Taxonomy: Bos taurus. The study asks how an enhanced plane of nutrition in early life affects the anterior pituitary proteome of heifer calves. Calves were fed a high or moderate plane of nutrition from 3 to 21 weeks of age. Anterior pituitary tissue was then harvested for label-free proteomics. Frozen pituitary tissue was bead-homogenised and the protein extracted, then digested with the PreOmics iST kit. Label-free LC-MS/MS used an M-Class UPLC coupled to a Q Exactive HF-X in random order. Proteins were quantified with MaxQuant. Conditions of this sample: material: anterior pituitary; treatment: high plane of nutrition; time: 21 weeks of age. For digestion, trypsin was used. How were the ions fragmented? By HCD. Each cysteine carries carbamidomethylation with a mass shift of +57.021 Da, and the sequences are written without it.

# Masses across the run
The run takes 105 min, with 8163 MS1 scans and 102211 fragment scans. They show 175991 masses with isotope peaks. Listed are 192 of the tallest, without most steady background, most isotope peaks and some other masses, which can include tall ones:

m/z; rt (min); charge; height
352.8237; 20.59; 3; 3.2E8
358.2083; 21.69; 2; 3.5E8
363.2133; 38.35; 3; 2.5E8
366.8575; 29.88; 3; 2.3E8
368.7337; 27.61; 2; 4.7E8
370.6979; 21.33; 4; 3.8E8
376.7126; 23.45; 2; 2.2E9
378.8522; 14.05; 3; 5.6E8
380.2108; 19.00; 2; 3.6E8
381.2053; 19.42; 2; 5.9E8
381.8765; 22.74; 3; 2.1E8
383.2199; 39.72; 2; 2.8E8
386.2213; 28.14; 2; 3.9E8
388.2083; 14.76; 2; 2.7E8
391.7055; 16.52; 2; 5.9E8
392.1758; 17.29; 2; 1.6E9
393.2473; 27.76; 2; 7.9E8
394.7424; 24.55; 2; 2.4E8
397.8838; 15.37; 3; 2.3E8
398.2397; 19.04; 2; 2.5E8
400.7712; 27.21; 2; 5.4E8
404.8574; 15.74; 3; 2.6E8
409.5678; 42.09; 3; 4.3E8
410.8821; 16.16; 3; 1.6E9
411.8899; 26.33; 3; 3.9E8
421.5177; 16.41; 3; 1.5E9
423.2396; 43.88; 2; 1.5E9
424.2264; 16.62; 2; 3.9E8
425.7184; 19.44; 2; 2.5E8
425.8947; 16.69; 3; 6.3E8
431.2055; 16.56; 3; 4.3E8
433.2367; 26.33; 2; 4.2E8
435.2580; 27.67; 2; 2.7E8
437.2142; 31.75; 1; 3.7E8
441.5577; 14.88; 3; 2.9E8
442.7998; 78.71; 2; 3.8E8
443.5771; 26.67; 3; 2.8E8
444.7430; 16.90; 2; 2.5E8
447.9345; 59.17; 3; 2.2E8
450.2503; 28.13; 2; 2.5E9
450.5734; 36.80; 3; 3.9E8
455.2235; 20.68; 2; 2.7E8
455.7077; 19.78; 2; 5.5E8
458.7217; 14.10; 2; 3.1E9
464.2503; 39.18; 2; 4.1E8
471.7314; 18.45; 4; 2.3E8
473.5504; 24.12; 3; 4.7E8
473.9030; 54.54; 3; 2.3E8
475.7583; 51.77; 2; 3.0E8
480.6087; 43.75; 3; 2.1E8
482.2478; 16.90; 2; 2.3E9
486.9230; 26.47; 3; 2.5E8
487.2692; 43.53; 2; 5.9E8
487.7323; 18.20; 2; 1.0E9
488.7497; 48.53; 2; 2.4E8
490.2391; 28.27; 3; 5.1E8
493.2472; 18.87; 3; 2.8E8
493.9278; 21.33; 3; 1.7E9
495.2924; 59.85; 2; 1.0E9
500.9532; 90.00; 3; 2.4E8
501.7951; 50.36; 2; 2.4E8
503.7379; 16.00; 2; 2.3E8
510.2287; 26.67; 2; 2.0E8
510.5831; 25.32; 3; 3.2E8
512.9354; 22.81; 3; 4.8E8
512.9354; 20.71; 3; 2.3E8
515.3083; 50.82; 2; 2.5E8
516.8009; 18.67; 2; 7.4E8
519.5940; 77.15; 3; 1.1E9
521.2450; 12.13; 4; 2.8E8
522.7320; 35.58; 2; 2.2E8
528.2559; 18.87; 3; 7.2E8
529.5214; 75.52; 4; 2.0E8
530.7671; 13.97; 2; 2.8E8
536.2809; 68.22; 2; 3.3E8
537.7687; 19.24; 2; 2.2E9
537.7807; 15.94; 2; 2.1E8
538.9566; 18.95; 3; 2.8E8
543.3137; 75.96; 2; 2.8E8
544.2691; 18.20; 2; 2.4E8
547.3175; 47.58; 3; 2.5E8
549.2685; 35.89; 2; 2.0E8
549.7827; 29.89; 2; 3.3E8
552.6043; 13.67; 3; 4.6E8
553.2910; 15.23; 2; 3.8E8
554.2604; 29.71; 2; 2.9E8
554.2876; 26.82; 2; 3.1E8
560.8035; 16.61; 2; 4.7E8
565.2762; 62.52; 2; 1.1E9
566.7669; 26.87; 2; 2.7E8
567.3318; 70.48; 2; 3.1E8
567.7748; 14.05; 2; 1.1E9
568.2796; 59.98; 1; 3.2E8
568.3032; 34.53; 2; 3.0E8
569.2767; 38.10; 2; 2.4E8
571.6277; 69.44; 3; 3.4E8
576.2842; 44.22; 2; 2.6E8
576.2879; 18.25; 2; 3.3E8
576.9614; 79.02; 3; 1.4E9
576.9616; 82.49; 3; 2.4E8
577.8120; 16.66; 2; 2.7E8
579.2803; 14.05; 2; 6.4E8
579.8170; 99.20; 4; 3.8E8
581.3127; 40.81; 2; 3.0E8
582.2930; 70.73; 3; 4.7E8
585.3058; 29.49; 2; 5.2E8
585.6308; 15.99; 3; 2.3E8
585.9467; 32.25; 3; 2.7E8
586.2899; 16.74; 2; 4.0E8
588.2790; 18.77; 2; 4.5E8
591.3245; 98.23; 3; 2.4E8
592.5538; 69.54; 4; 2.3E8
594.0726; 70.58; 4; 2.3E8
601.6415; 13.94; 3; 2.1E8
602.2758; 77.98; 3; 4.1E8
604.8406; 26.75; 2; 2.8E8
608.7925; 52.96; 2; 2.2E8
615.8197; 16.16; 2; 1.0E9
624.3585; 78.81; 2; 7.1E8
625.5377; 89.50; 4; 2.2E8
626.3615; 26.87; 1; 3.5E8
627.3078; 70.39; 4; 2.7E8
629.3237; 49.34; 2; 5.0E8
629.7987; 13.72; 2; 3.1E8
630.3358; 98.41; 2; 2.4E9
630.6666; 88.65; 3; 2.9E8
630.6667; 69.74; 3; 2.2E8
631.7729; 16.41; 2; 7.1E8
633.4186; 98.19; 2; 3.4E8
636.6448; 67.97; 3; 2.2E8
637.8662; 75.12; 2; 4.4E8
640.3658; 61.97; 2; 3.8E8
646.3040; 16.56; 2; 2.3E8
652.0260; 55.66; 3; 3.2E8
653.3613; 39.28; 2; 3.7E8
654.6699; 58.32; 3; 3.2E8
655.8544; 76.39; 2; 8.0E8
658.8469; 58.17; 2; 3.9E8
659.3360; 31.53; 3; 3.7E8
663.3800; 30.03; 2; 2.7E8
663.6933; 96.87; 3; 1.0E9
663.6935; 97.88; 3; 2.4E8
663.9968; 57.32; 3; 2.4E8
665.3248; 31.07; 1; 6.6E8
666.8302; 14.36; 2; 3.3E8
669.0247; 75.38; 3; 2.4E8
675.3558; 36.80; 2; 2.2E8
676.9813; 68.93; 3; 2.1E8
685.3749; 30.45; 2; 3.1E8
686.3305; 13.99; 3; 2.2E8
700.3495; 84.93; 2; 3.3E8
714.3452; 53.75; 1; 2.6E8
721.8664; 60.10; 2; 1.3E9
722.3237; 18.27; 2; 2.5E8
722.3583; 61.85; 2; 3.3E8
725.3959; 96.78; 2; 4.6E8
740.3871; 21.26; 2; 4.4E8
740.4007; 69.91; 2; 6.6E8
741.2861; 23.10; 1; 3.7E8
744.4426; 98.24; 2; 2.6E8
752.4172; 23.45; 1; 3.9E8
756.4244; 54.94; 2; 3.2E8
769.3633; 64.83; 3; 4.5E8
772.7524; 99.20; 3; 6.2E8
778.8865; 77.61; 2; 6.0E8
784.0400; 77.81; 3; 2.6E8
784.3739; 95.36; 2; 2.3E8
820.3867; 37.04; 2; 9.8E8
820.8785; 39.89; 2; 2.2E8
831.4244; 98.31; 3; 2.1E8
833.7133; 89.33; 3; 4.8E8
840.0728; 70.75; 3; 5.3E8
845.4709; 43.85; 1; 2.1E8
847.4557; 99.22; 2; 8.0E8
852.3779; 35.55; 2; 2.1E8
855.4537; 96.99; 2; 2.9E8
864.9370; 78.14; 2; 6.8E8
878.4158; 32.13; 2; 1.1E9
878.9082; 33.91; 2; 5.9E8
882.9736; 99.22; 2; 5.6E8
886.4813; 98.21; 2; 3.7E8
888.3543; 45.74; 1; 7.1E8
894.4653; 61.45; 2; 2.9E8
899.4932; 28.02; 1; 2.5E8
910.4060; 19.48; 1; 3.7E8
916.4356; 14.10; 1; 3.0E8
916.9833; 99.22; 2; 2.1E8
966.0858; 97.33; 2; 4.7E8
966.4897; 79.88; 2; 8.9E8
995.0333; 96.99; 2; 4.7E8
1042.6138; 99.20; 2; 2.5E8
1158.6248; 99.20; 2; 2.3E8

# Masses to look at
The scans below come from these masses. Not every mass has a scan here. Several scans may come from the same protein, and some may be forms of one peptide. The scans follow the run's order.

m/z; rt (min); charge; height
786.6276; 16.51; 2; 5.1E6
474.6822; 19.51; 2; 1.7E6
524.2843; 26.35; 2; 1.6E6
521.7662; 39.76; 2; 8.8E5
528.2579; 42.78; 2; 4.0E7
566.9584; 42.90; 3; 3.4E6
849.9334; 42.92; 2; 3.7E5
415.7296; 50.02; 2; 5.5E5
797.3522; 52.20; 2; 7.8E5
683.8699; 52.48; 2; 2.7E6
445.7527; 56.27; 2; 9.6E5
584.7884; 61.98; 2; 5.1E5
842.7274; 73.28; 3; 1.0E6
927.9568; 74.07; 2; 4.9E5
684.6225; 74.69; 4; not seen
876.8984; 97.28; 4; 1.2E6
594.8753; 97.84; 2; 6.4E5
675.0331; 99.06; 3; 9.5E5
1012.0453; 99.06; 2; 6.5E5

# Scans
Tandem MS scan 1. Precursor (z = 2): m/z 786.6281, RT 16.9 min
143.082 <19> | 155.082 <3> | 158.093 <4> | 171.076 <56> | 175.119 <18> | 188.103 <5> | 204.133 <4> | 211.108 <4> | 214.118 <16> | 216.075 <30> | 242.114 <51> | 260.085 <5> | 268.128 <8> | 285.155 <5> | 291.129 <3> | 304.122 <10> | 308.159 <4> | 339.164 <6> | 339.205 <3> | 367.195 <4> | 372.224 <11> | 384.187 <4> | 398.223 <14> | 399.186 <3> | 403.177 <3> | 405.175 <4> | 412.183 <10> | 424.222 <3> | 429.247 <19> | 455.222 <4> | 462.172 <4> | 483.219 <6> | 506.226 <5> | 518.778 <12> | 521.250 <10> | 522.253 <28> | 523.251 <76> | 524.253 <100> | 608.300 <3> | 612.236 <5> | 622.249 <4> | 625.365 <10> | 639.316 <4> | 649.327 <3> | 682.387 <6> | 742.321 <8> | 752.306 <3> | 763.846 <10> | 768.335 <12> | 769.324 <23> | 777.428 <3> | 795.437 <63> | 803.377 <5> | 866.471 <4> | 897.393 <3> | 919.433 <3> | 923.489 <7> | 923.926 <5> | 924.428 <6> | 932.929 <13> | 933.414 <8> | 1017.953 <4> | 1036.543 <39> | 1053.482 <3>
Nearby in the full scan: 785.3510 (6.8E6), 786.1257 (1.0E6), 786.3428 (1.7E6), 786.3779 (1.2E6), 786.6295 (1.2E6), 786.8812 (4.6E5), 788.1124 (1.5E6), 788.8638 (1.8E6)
Sequence: unknown

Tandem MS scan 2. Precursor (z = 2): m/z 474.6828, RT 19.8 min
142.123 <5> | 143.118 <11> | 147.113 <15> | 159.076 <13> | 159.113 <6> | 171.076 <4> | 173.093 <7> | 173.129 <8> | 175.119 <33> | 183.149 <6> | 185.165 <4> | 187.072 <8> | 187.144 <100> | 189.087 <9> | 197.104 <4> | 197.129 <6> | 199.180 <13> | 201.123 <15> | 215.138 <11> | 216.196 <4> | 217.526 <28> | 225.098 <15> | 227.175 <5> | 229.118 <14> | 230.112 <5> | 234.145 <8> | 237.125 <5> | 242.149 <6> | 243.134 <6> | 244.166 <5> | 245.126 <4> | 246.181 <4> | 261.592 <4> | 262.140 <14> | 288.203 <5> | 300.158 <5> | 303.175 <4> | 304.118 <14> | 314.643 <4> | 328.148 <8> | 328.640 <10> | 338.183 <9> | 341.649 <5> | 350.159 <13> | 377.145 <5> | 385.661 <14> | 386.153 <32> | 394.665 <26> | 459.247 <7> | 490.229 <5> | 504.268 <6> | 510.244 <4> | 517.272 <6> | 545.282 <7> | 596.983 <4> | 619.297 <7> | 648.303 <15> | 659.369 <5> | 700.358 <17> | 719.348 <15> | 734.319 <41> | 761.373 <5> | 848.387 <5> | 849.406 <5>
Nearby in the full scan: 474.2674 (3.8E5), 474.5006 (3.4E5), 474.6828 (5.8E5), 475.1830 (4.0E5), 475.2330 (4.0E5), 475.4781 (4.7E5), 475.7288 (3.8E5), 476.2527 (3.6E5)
Sequence: no reliable match

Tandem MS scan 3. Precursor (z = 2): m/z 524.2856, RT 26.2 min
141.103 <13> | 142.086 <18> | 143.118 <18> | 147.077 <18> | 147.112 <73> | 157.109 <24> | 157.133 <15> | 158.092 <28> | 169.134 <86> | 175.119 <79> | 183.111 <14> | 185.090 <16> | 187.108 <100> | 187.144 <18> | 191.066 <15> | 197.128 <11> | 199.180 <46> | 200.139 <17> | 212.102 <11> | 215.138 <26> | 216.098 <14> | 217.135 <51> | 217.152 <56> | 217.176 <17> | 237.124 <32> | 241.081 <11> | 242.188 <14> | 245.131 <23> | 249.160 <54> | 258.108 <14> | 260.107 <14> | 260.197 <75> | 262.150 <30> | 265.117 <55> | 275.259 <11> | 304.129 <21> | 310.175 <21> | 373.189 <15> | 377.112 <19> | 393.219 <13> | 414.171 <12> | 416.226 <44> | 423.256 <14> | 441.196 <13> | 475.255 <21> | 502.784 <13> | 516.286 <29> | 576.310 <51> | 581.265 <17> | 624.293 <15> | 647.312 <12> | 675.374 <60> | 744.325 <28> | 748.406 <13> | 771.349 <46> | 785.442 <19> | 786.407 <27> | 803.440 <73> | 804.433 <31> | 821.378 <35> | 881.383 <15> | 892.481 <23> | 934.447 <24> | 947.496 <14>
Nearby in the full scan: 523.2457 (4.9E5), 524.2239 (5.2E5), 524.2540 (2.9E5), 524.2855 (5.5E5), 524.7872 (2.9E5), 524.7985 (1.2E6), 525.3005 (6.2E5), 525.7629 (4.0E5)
Sequence: LMQVTNVSR - confident, 99%
Protein: Retinoic acid induced 14 (RAI14, F1N0H4)
Ion assignments: 175.119 [y1]; 262.150 [y2]; 475.255 [y4]; 576.310 [y5]; 675.374 [y6]; 803.440 [y7]; 245.131 [b2]; 373.189 [b3]; 786.407 [b7]; 157.109 [y1-H2O]; 158.092 [y1-NH3]; 393.219 [y7-H2O++]; 217.135 [a2]

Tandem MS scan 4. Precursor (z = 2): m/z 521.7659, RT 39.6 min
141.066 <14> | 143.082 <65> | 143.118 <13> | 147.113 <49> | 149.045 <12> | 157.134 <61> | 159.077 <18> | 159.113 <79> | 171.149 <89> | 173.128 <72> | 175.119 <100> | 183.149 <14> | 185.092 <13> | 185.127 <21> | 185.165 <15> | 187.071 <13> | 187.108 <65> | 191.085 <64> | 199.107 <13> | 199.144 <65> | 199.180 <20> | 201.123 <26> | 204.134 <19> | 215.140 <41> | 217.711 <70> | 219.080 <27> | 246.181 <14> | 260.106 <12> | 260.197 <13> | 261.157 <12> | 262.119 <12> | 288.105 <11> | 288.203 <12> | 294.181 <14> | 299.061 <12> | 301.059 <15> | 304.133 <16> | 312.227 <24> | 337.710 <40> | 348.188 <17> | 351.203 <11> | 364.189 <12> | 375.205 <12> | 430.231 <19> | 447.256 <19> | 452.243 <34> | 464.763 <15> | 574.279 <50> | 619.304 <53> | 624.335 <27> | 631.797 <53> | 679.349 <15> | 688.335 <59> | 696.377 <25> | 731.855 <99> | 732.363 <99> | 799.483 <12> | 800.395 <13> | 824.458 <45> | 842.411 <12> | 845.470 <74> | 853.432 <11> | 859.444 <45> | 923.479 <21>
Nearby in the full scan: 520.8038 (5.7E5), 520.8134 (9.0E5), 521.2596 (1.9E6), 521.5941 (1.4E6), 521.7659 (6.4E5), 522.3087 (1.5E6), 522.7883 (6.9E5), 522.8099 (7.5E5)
Sequence: SMSLYLSNK - fairly confident, 90%
Protein: Conserved oligomeric Golgi complex subunit 3 (COG3, E1BGA6)
Ion assignments: 147.113 [y1]; 261.157 [y2]; 348.188 [y3]; 624.335 [y5]; 824.458 [y7]; 219.080 [b2]; 288.105 [b3-H2O]; 191.085 [a2]

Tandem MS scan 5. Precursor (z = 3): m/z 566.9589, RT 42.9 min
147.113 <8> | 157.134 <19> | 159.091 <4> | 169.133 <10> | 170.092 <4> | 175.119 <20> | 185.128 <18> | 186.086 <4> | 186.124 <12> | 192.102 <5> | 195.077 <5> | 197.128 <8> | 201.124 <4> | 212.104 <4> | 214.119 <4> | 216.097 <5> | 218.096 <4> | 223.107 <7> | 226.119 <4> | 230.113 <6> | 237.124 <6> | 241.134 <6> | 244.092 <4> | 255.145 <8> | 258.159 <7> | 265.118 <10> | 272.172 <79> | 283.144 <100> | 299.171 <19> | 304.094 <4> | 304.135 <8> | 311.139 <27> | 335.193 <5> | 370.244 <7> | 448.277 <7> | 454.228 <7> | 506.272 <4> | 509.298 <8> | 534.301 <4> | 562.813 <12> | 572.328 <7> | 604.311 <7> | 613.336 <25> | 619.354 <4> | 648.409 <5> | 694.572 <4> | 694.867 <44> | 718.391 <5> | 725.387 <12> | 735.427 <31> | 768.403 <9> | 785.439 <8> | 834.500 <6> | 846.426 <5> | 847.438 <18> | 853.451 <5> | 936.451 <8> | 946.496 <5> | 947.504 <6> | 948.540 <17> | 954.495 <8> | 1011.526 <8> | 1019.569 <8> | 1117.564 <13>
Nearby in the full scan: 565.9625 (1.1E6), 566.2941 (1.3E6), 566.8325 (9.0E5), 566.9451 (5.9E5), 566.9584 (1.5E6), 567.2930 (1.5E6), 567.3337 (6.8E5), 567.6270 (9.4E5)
Sequence: YFYTGVSRPGLGEPR - confident, 99%
Protein: MHC class I antigen (A0A7S6NKN5)
Ion assignments: 175.119 [y1]; 272.172 [y2]; 725.387 [y7]; 534.301 [y10++]; 562.813 [y11++]; 613.336 [y12++]; 694.867 [y13++]; 768.403 [y14++]; 311.139 [b2]; 255.145 [y2-NH3]; 283.144 [a2]; 237.124 [internal-YT-CO]; 265.118 [internal-YT]; 454.228 [internal-PGLGE]

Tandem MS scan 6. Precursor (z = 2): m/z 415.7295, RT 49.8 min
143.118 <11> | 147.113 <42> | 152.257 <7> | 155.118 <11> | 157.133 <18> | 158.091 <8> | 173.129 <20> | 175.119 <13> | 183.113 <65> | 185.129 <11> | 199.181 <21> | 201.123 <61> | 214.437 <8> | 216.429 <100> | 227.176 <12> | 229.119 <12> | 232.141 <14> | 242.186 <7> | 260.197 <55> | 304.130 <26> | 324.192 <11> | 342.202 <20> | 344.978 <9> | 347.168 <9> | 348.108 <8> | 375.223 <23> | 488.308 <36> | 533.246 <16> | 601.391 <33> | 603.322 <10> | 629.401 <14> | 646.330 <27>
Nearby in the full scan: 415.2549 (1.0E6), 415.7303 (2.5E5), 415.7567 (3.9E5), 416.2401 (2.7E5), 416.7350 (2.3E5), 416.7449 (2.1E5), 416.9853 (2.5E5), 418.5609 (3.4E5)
Sequence: LALWDGR - confident, 99%
Protein: Conserved oligomeric Golgi complex subunit 3 (COG3, E1BGA6)
Ion assignments: 175.119 [y1]; 232.141 [y2]; 347.168 [y3]; 533.246 [y4]; 646.330 [y5]; 185.129 [b2]; 158.091 [y1-NH3]; 157.133 [a2]

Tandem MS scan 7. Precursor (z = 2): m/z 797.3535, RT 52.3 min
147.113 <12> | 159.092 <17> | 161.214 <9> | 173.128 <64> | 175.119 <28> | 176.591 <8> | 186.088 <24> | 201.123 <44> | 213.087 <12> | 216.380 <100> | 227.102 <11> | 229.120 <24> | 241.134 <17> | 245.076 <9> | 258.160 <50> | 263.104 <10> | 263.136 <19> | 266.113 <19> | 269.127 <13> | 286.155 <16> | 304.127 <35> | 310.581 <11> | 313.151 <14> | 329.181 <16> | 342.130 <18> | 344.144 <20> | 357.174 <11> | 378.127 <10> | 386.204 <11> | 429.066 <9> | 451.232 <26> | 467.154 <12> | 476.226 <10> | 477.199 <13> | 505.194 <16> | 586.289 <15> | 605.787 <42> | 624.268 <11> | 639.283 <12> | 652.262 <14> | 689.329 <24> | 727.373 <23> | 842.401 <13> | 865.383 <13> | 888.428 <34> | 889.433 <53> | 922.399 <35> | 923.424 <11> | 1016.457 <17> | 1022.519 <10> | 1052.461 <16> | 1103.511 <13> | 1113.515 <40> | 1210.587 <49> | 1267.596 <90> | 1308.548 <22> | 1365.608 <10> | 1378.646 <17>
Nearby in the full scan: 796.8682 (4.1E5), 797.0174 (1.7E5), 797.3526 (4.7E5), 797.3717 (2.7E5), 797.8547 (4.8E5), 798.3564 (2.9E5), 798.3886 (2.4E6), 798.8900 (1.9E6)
Sequence: WVEQEGPEYWDR - confident, 99%
Protein: MHC class I antigen (A0A7S6NKN5)
Ion assignments: 175.119 [y1]; 476.226 [y3]; 639.283 [y4]; 865.383 [y6]; 922.399 [y7]; 1308.548 [y10]; 286.155 [b2]; 258.160 [a2]; 159.092 [Imm-W]

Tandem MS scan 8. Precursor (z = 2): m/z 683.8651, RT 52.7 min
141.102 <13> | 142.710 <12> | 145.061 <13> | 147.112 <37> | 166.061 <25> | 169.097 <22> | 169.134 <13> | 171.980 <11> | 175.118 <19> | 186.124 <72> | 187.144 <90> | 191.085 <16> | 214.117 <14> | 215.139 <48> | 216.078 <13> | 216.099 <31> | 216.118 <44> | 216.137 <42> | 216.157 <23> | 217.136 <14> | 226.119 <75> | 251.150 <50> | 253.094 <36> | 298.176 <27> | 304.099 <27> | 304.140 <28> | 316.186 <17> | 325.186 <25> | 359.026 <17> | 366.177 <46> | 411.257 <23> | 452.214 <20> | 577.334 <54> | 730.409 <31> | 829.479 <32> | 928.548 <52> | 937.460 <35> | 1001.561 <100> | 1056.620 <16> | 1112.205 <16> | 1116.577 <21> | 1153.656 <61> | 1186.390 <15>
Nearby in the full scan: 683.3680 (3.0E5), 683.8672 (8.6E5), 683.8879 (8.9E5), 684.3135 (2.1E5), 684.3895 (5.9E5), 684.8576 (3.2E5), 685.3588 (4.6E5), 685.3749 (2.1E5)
Sequence: IHDPAGALQAAFR - fairly confident, 90%
Protein: TAP binding protein (TAPBP, A0AAA9SIH1)
Ion assignments: 175.118 [y1]; 1001.561 [y10]; 1116.577 [y11]; 251.150 [b2]; 366.177 [b3]

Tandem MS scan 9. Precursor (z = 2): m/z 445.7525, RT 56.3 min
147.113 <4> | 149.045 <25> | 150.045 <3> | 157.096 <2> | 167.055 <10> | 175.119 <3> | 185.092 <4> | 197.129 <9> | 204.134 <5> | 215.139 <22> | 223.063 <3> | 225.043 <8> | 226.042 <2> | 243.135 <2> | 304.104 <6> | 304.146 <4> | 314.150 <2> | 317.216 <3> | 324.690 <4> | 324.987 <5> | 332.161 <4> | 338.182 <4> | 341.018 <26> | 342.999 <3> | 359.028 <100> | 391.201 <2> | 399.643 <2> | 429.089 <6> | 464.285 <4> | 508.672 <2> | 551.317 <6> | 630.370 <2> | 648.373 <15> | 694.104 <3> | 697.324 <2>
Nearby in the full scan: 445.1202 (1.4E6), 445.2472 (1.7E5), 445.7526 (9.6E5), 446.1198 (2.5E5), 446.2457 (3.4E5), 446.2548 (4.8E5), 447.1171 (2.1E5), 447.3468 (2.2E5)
Sequence: ELPSFLGK - confident, 99%
Protein: Protein S100-A4 (S100A4, P35466)
Ion assignments: 147.113 [y1]; 204.134 [y2]; 317.216 [y3]; 464.285 [y4]; 551.317 [y5]; 648.373 [y6]; 324.690 [y6++]; 243.135 [b2]; 215.139 [a2]; 314.150 [internal-PSF-H2O]; 332.161 [internal-PSF]

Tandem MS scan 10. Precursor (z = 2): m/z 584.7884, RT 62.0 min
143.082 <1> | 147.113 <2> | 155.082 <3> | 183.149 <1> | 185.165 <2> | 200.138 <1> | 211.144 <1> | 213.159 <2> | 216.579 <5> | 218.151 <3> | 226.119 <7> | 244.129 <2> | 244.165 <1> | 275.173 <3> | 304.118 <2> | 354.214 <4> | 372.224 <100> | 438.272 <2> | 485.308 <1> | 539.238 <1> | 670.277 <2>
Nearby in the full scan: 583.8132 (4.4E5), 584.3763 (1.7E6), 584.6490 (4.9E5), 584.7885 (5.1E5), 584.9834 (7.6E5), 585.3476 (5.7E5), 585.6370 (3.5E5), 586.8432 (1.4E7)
Sequence: AAELLMGCFR at M+1 - leaning, 75%
Protein: PCI domain-containing protein 2 (PCID2, Q2TBN6), if the peptide is right
Ion assignments: 539.238 [y4]; 670.277 [y5]; 143.082 [b2]; 244.129 [a3]

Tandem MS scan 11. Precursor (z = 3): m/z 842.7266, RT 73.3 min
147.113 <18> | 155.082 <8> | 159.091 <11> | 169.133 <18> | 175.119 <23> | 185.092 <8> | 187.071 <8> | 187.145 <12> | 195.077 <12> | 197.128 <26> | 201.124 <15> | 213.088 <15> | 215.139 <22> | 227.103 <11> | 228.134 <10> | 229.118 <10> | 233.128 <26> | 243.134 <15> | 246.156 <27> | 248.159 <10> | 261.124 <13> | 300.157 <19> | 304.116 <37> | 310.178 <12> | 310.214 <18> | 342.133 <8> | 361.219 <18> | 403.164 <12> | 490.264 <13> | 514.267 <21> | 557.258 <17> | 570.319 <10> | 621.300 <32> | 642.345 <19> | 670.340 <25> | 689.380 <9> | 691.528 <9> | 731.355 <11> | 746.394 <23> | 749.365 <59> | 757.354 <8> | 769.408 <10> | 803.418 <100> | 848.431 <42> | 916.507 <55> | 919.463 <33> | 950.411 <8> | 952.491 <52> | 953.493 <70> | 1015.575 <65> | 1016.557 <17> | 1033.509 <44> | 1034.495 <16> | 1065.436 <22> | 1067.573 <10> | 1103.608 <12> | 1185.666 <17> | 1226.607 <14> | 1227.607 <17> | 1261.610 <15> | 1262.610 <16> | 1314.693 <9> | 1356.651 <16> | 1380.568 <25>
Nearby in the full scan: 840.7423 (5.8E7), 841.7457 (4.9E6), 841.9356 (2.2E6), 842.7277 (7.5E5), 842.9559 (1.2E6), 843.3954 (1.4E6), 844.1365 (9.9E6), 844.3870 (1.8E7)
Sequence: DALKDEYDDLSDLNAVQMESVR - confident, 99%
Protein: Membrane-associated progesterone receptor component 1 (PGRMC2, F6QJJ8)
Ion assignments: 175.119 [y1]; 361.219 [y3]; 490.264 [y4]; 621.300 [y5]; 749.365 [y6]; 848.431 [y7]; 919.463 [y8]; 1033.509 [y9]; 1261.610 [y11]; 187.071 [b2]; 300.157 [b3]; 950.411 [b8]; 1065.436 [b9]; 1380.568 [b12]; 731.355 [y6-H2O]; 1262.610 [y11 M+1]

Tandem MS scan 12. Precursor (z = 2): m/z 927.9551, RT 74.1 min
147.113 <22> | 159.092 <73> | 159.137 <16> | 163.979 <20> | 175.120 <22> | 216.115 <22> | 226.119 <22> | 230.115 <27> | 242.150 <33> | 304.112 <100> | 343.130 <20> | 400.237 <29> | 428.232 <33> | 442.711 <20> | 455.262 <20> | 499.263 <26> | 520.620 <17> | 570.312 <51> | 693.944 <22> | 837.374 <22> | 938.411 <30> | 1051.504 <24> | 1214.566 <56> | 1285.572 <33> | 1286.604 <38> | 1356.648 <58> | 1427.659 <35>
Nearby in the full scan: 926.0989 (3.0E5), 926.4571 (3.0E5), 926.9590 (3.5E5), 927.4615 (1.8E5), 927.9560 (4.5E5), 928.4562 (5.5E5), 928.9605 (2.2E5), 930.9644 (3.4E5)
Sequence: ALGWAAAYLTTQNSMEK - confident, 99%
Protein: TAP binding protein (TAPBP, A0AAA9SIH1)
Ion assignments: 147.113 [y1]; 837.374 [y7]; 938.411 [y8]; 1051.504 [y9]; 1214.566 [y10]; 1356.648 [y12]; 1427.659 [y13]; 242.150 [b3]; 428.232 [b4]; 499.263 [b5]; 570.312 [b6]; 159.092 [Imm-W]

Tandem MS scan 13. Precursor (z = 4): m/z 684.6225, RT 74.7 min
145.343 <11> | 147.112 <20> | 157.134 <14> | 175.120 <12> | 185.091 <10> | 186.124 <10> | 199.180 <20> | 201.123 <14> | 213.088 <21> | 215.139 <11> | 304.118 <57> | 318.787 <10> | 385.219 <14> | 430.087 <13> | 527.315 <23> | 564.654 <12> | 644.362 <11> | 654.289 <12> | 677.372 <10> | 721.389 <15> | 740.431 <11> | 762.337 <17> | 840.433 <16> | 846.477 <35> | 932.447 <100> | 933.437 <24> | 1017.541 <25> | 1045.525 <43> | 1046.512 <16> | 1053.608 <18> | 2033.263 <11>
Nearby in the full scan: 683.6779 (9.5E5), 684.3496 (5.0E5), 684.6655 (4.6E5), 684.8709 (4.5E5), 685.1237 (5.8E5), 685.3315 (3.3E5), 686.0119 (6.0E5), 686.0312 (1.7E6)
Sequence: not identified

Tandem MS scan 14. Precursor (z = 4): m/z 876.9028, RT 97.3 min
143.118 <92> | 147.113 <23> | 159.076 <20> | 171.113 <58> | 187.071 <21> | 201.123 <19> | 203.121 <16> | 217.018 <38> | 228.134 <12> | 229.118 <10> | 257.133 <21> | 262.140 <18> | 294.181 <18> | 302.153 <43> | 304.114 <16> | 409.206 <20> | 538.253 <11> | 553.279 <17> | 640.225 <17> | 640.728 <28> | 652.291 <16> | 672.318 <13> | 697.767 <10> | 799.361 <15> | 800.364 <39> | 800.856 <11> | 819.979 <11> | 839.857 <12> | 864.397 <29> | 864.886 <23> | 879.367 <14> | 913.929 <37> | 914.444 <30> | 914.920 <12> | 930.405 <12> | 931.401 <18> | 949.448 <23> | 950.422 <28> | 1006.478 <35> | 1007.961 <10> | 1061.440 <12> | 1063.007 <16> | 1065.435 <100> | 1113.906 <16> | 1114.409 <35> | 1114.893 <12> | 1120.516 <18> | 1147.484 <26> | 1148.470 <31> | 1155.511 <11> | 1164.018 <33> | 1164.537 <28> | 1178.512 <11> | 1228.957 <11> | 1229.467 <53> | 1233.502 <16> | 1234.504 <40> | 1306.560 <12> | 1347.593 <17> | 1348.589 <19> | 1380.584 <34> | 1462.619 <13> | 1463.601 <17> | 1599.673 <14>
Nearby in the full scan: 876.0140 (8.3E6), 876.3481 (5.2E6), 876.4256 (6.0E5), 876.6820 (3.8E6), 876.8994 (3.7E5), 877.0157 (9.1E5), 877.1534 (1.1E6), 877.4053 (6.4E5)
Against scan 11, this peptide measures about 978.42 Da heavier. The peaks in common include that scan's b2, b9 and b12.
Sequence: DALKDEYDDLSDLNAVQMESVREWEMQFK - confident, 99%
Protein: Membrane-associated progesterone receptor component 1 (PGRMC2, F6QJJ8)
Ion assignments: 147.113 [y1]; 294.181 [y2]; 553.279 [y4]; 800.364 [y12++]; 864.397 [y13++]; 913.929 [y14++]; 949.448 [y15++]; 1006.478 [y16++]; 1063.007 [y17++]; 1120.516 [y18++]; 187.071 [b2]; 672.318 [b6]; 1065.435 [b9]; 1178.512 [b10]; 1380.584 [b12]; 159.076 [a2]

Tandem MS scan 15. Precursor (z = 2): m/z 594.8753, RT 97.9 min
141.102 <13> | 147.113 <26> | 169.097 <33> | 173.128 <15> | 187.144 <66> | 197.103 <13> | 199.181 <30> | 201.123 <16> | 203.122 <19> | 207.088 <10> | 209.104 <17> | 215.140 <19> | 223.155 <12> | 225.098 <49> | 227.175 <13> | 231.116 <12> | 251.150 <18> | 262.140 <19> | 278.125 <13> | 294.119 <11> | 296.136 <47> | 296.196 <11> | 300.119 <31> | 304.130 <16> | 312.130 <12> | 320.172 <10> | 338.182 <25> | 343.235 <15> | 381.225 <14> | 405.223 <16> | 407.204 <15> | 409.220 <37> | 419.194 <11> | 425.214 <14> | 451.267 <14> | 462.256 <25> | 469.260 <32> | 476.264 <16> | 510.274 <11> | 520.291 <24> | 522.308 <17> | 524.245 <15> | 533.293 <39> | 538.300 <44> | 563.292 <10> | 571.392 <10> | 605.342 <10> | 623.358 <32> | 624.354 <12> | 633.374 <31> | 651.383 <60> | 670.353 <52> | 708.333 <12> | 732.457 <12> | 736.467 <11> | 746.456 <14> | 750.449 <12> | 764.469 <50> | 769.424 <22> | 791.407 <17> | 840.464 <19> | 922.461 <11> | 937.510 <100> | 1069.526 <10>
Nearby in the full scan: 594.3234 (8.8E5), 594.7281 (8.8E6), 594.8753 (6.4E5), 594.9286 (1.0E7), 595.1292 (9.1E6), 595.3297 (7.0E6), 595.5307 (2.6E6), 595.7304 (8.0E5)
Sequence: MVLIYLLPVK - fairly confident, 90%
Protein: PCI domain-containing protein 2 (PCID2, Q2TBN6)
Ion assignments: 147.113 [y1]; 343.235 [y3]; 732.457 [y6]; 231.116 [b2]; 203.122 [a2]

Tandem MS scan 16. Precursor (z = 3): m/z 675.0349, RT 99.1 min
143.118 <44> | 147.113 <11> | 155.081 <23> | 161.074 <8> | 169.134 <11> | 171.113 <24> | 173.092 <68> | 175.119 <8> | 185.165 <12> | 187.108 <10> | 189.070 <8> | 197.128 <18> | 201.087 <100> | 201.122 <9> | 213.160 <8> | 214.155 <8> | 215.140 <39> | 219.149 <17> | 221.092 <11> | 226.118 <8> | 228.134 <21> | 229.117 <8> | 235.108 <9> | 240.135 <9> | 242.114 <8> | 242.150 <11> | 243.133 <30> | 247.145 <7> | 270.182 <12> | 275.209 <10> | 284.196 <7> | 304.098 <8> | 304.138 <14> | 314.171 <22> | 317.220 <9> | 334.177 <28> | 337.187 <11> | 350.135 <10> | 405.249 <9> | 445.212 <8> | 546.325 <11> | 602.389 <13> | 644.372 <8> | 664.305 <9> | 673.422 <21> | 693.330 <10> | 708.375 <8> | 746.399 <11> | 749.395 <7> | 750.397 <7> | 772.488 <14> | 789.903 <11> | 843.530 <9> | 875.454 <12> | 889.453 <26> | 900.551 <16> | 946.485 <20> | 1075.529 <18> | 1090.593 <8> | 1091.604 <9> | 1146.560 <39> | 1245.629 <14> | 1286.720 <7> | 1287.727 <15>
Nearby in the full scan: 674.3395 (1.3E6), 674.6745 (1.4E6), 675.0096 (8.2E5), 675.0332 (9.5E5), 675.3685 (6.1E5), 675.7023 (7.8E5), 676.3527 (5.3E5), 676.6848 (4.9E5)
Sequence: QLGMAYVSATTGAVATALGLK - fairly confident, 90%
Protein: Sideroflexin-3 (SFXN3, A6QP55)
Ion assignments: 147.113 [y1]; 317.220 [y3]; 602.389 [y6]; 673.422 [y7]; 772.488 [y8]; 843.530 [y9]; 900.551 [y10]; 242.150 [b2]; 664.305 [b6]; 214.155 [a2]

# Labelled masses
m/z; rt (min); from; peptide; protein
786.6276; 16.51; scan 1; no label; -
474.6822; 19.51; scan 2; no label; -
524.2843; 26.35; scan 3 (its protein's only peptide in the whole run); LMQVTNVSR; RAI14 (rests on one peptide)
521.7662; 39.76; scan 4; SMSLYLSNK; COG3
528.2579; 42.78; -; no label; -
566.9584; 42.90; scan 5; YFYTGVSRPGLGEPR; MHC class I antigen (A0A7S6NKN5)
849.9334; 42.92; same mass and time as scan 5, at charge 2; YFYTGVSRPGLGEPR; MHC class I antigen (A0A7S6NKN5)
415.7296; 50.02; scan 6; LALWDGR; COG3
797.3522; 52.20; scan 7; WVEQEGPEYWDR; MHC class I antigen (A0A7S6NKN5)
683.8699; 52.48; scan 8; IHDPAGALQAAFR; TAPBP
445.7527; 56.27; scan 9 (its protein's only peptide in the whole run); ELPSFLGK; S100A4 (rests on one peptide)
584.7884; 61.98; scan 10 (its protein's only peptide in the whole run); AAELLMGCFR at M+1 (uncertain); PCID2, if the peptide is right (rests on one peptide)
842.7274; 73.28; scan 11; DALKDEYDDLSDLNAVQMESVR; PGRMC2
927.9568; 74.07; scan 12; ALGWAAAYLTTQNSMEK; TAPBP
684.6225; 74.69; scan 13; no label; -
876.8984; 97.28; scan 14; DALKDEYDDLSDLNAVQMESVREWEMQFK; PGRMC2
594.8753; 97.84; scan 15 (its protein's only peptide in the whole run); MVLIYLLPVK; PCID2 (rests on one peptide)
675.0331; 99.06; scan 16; QLGMAYVSATTGAVATALGLK; SFXN3
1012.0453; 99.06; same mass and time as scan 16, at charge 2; QLGMAYVSATTGAVATALGLK; SFXN3

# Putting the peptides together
- Scans 4 and 6: 2 peptides of Conserved oligomeric Golgi complex subunit 3 (COG3, E1BGA6). These scans cover residues 23-29 and 770-778 of its 831 residues.
- Scans 5 and 7: 2 peptides of MHC class I antigen (A0A7S6NKN5). These scans cover residues 28-42 and 72-83 of its 359 residues.
- Scans 8 and 12: 2 peptides of TAP binding protein (TAPBP, A0AAA9SIH1). These scans cover residues 68-80 and 428-444 of its 494 residues.
- Scans 11 and 14: 2 peptides of Membrane-associated progesterone receptor component 1 (PGRMC2, F6QJJ8). These scans cover residues 187-215 of its 247 residues.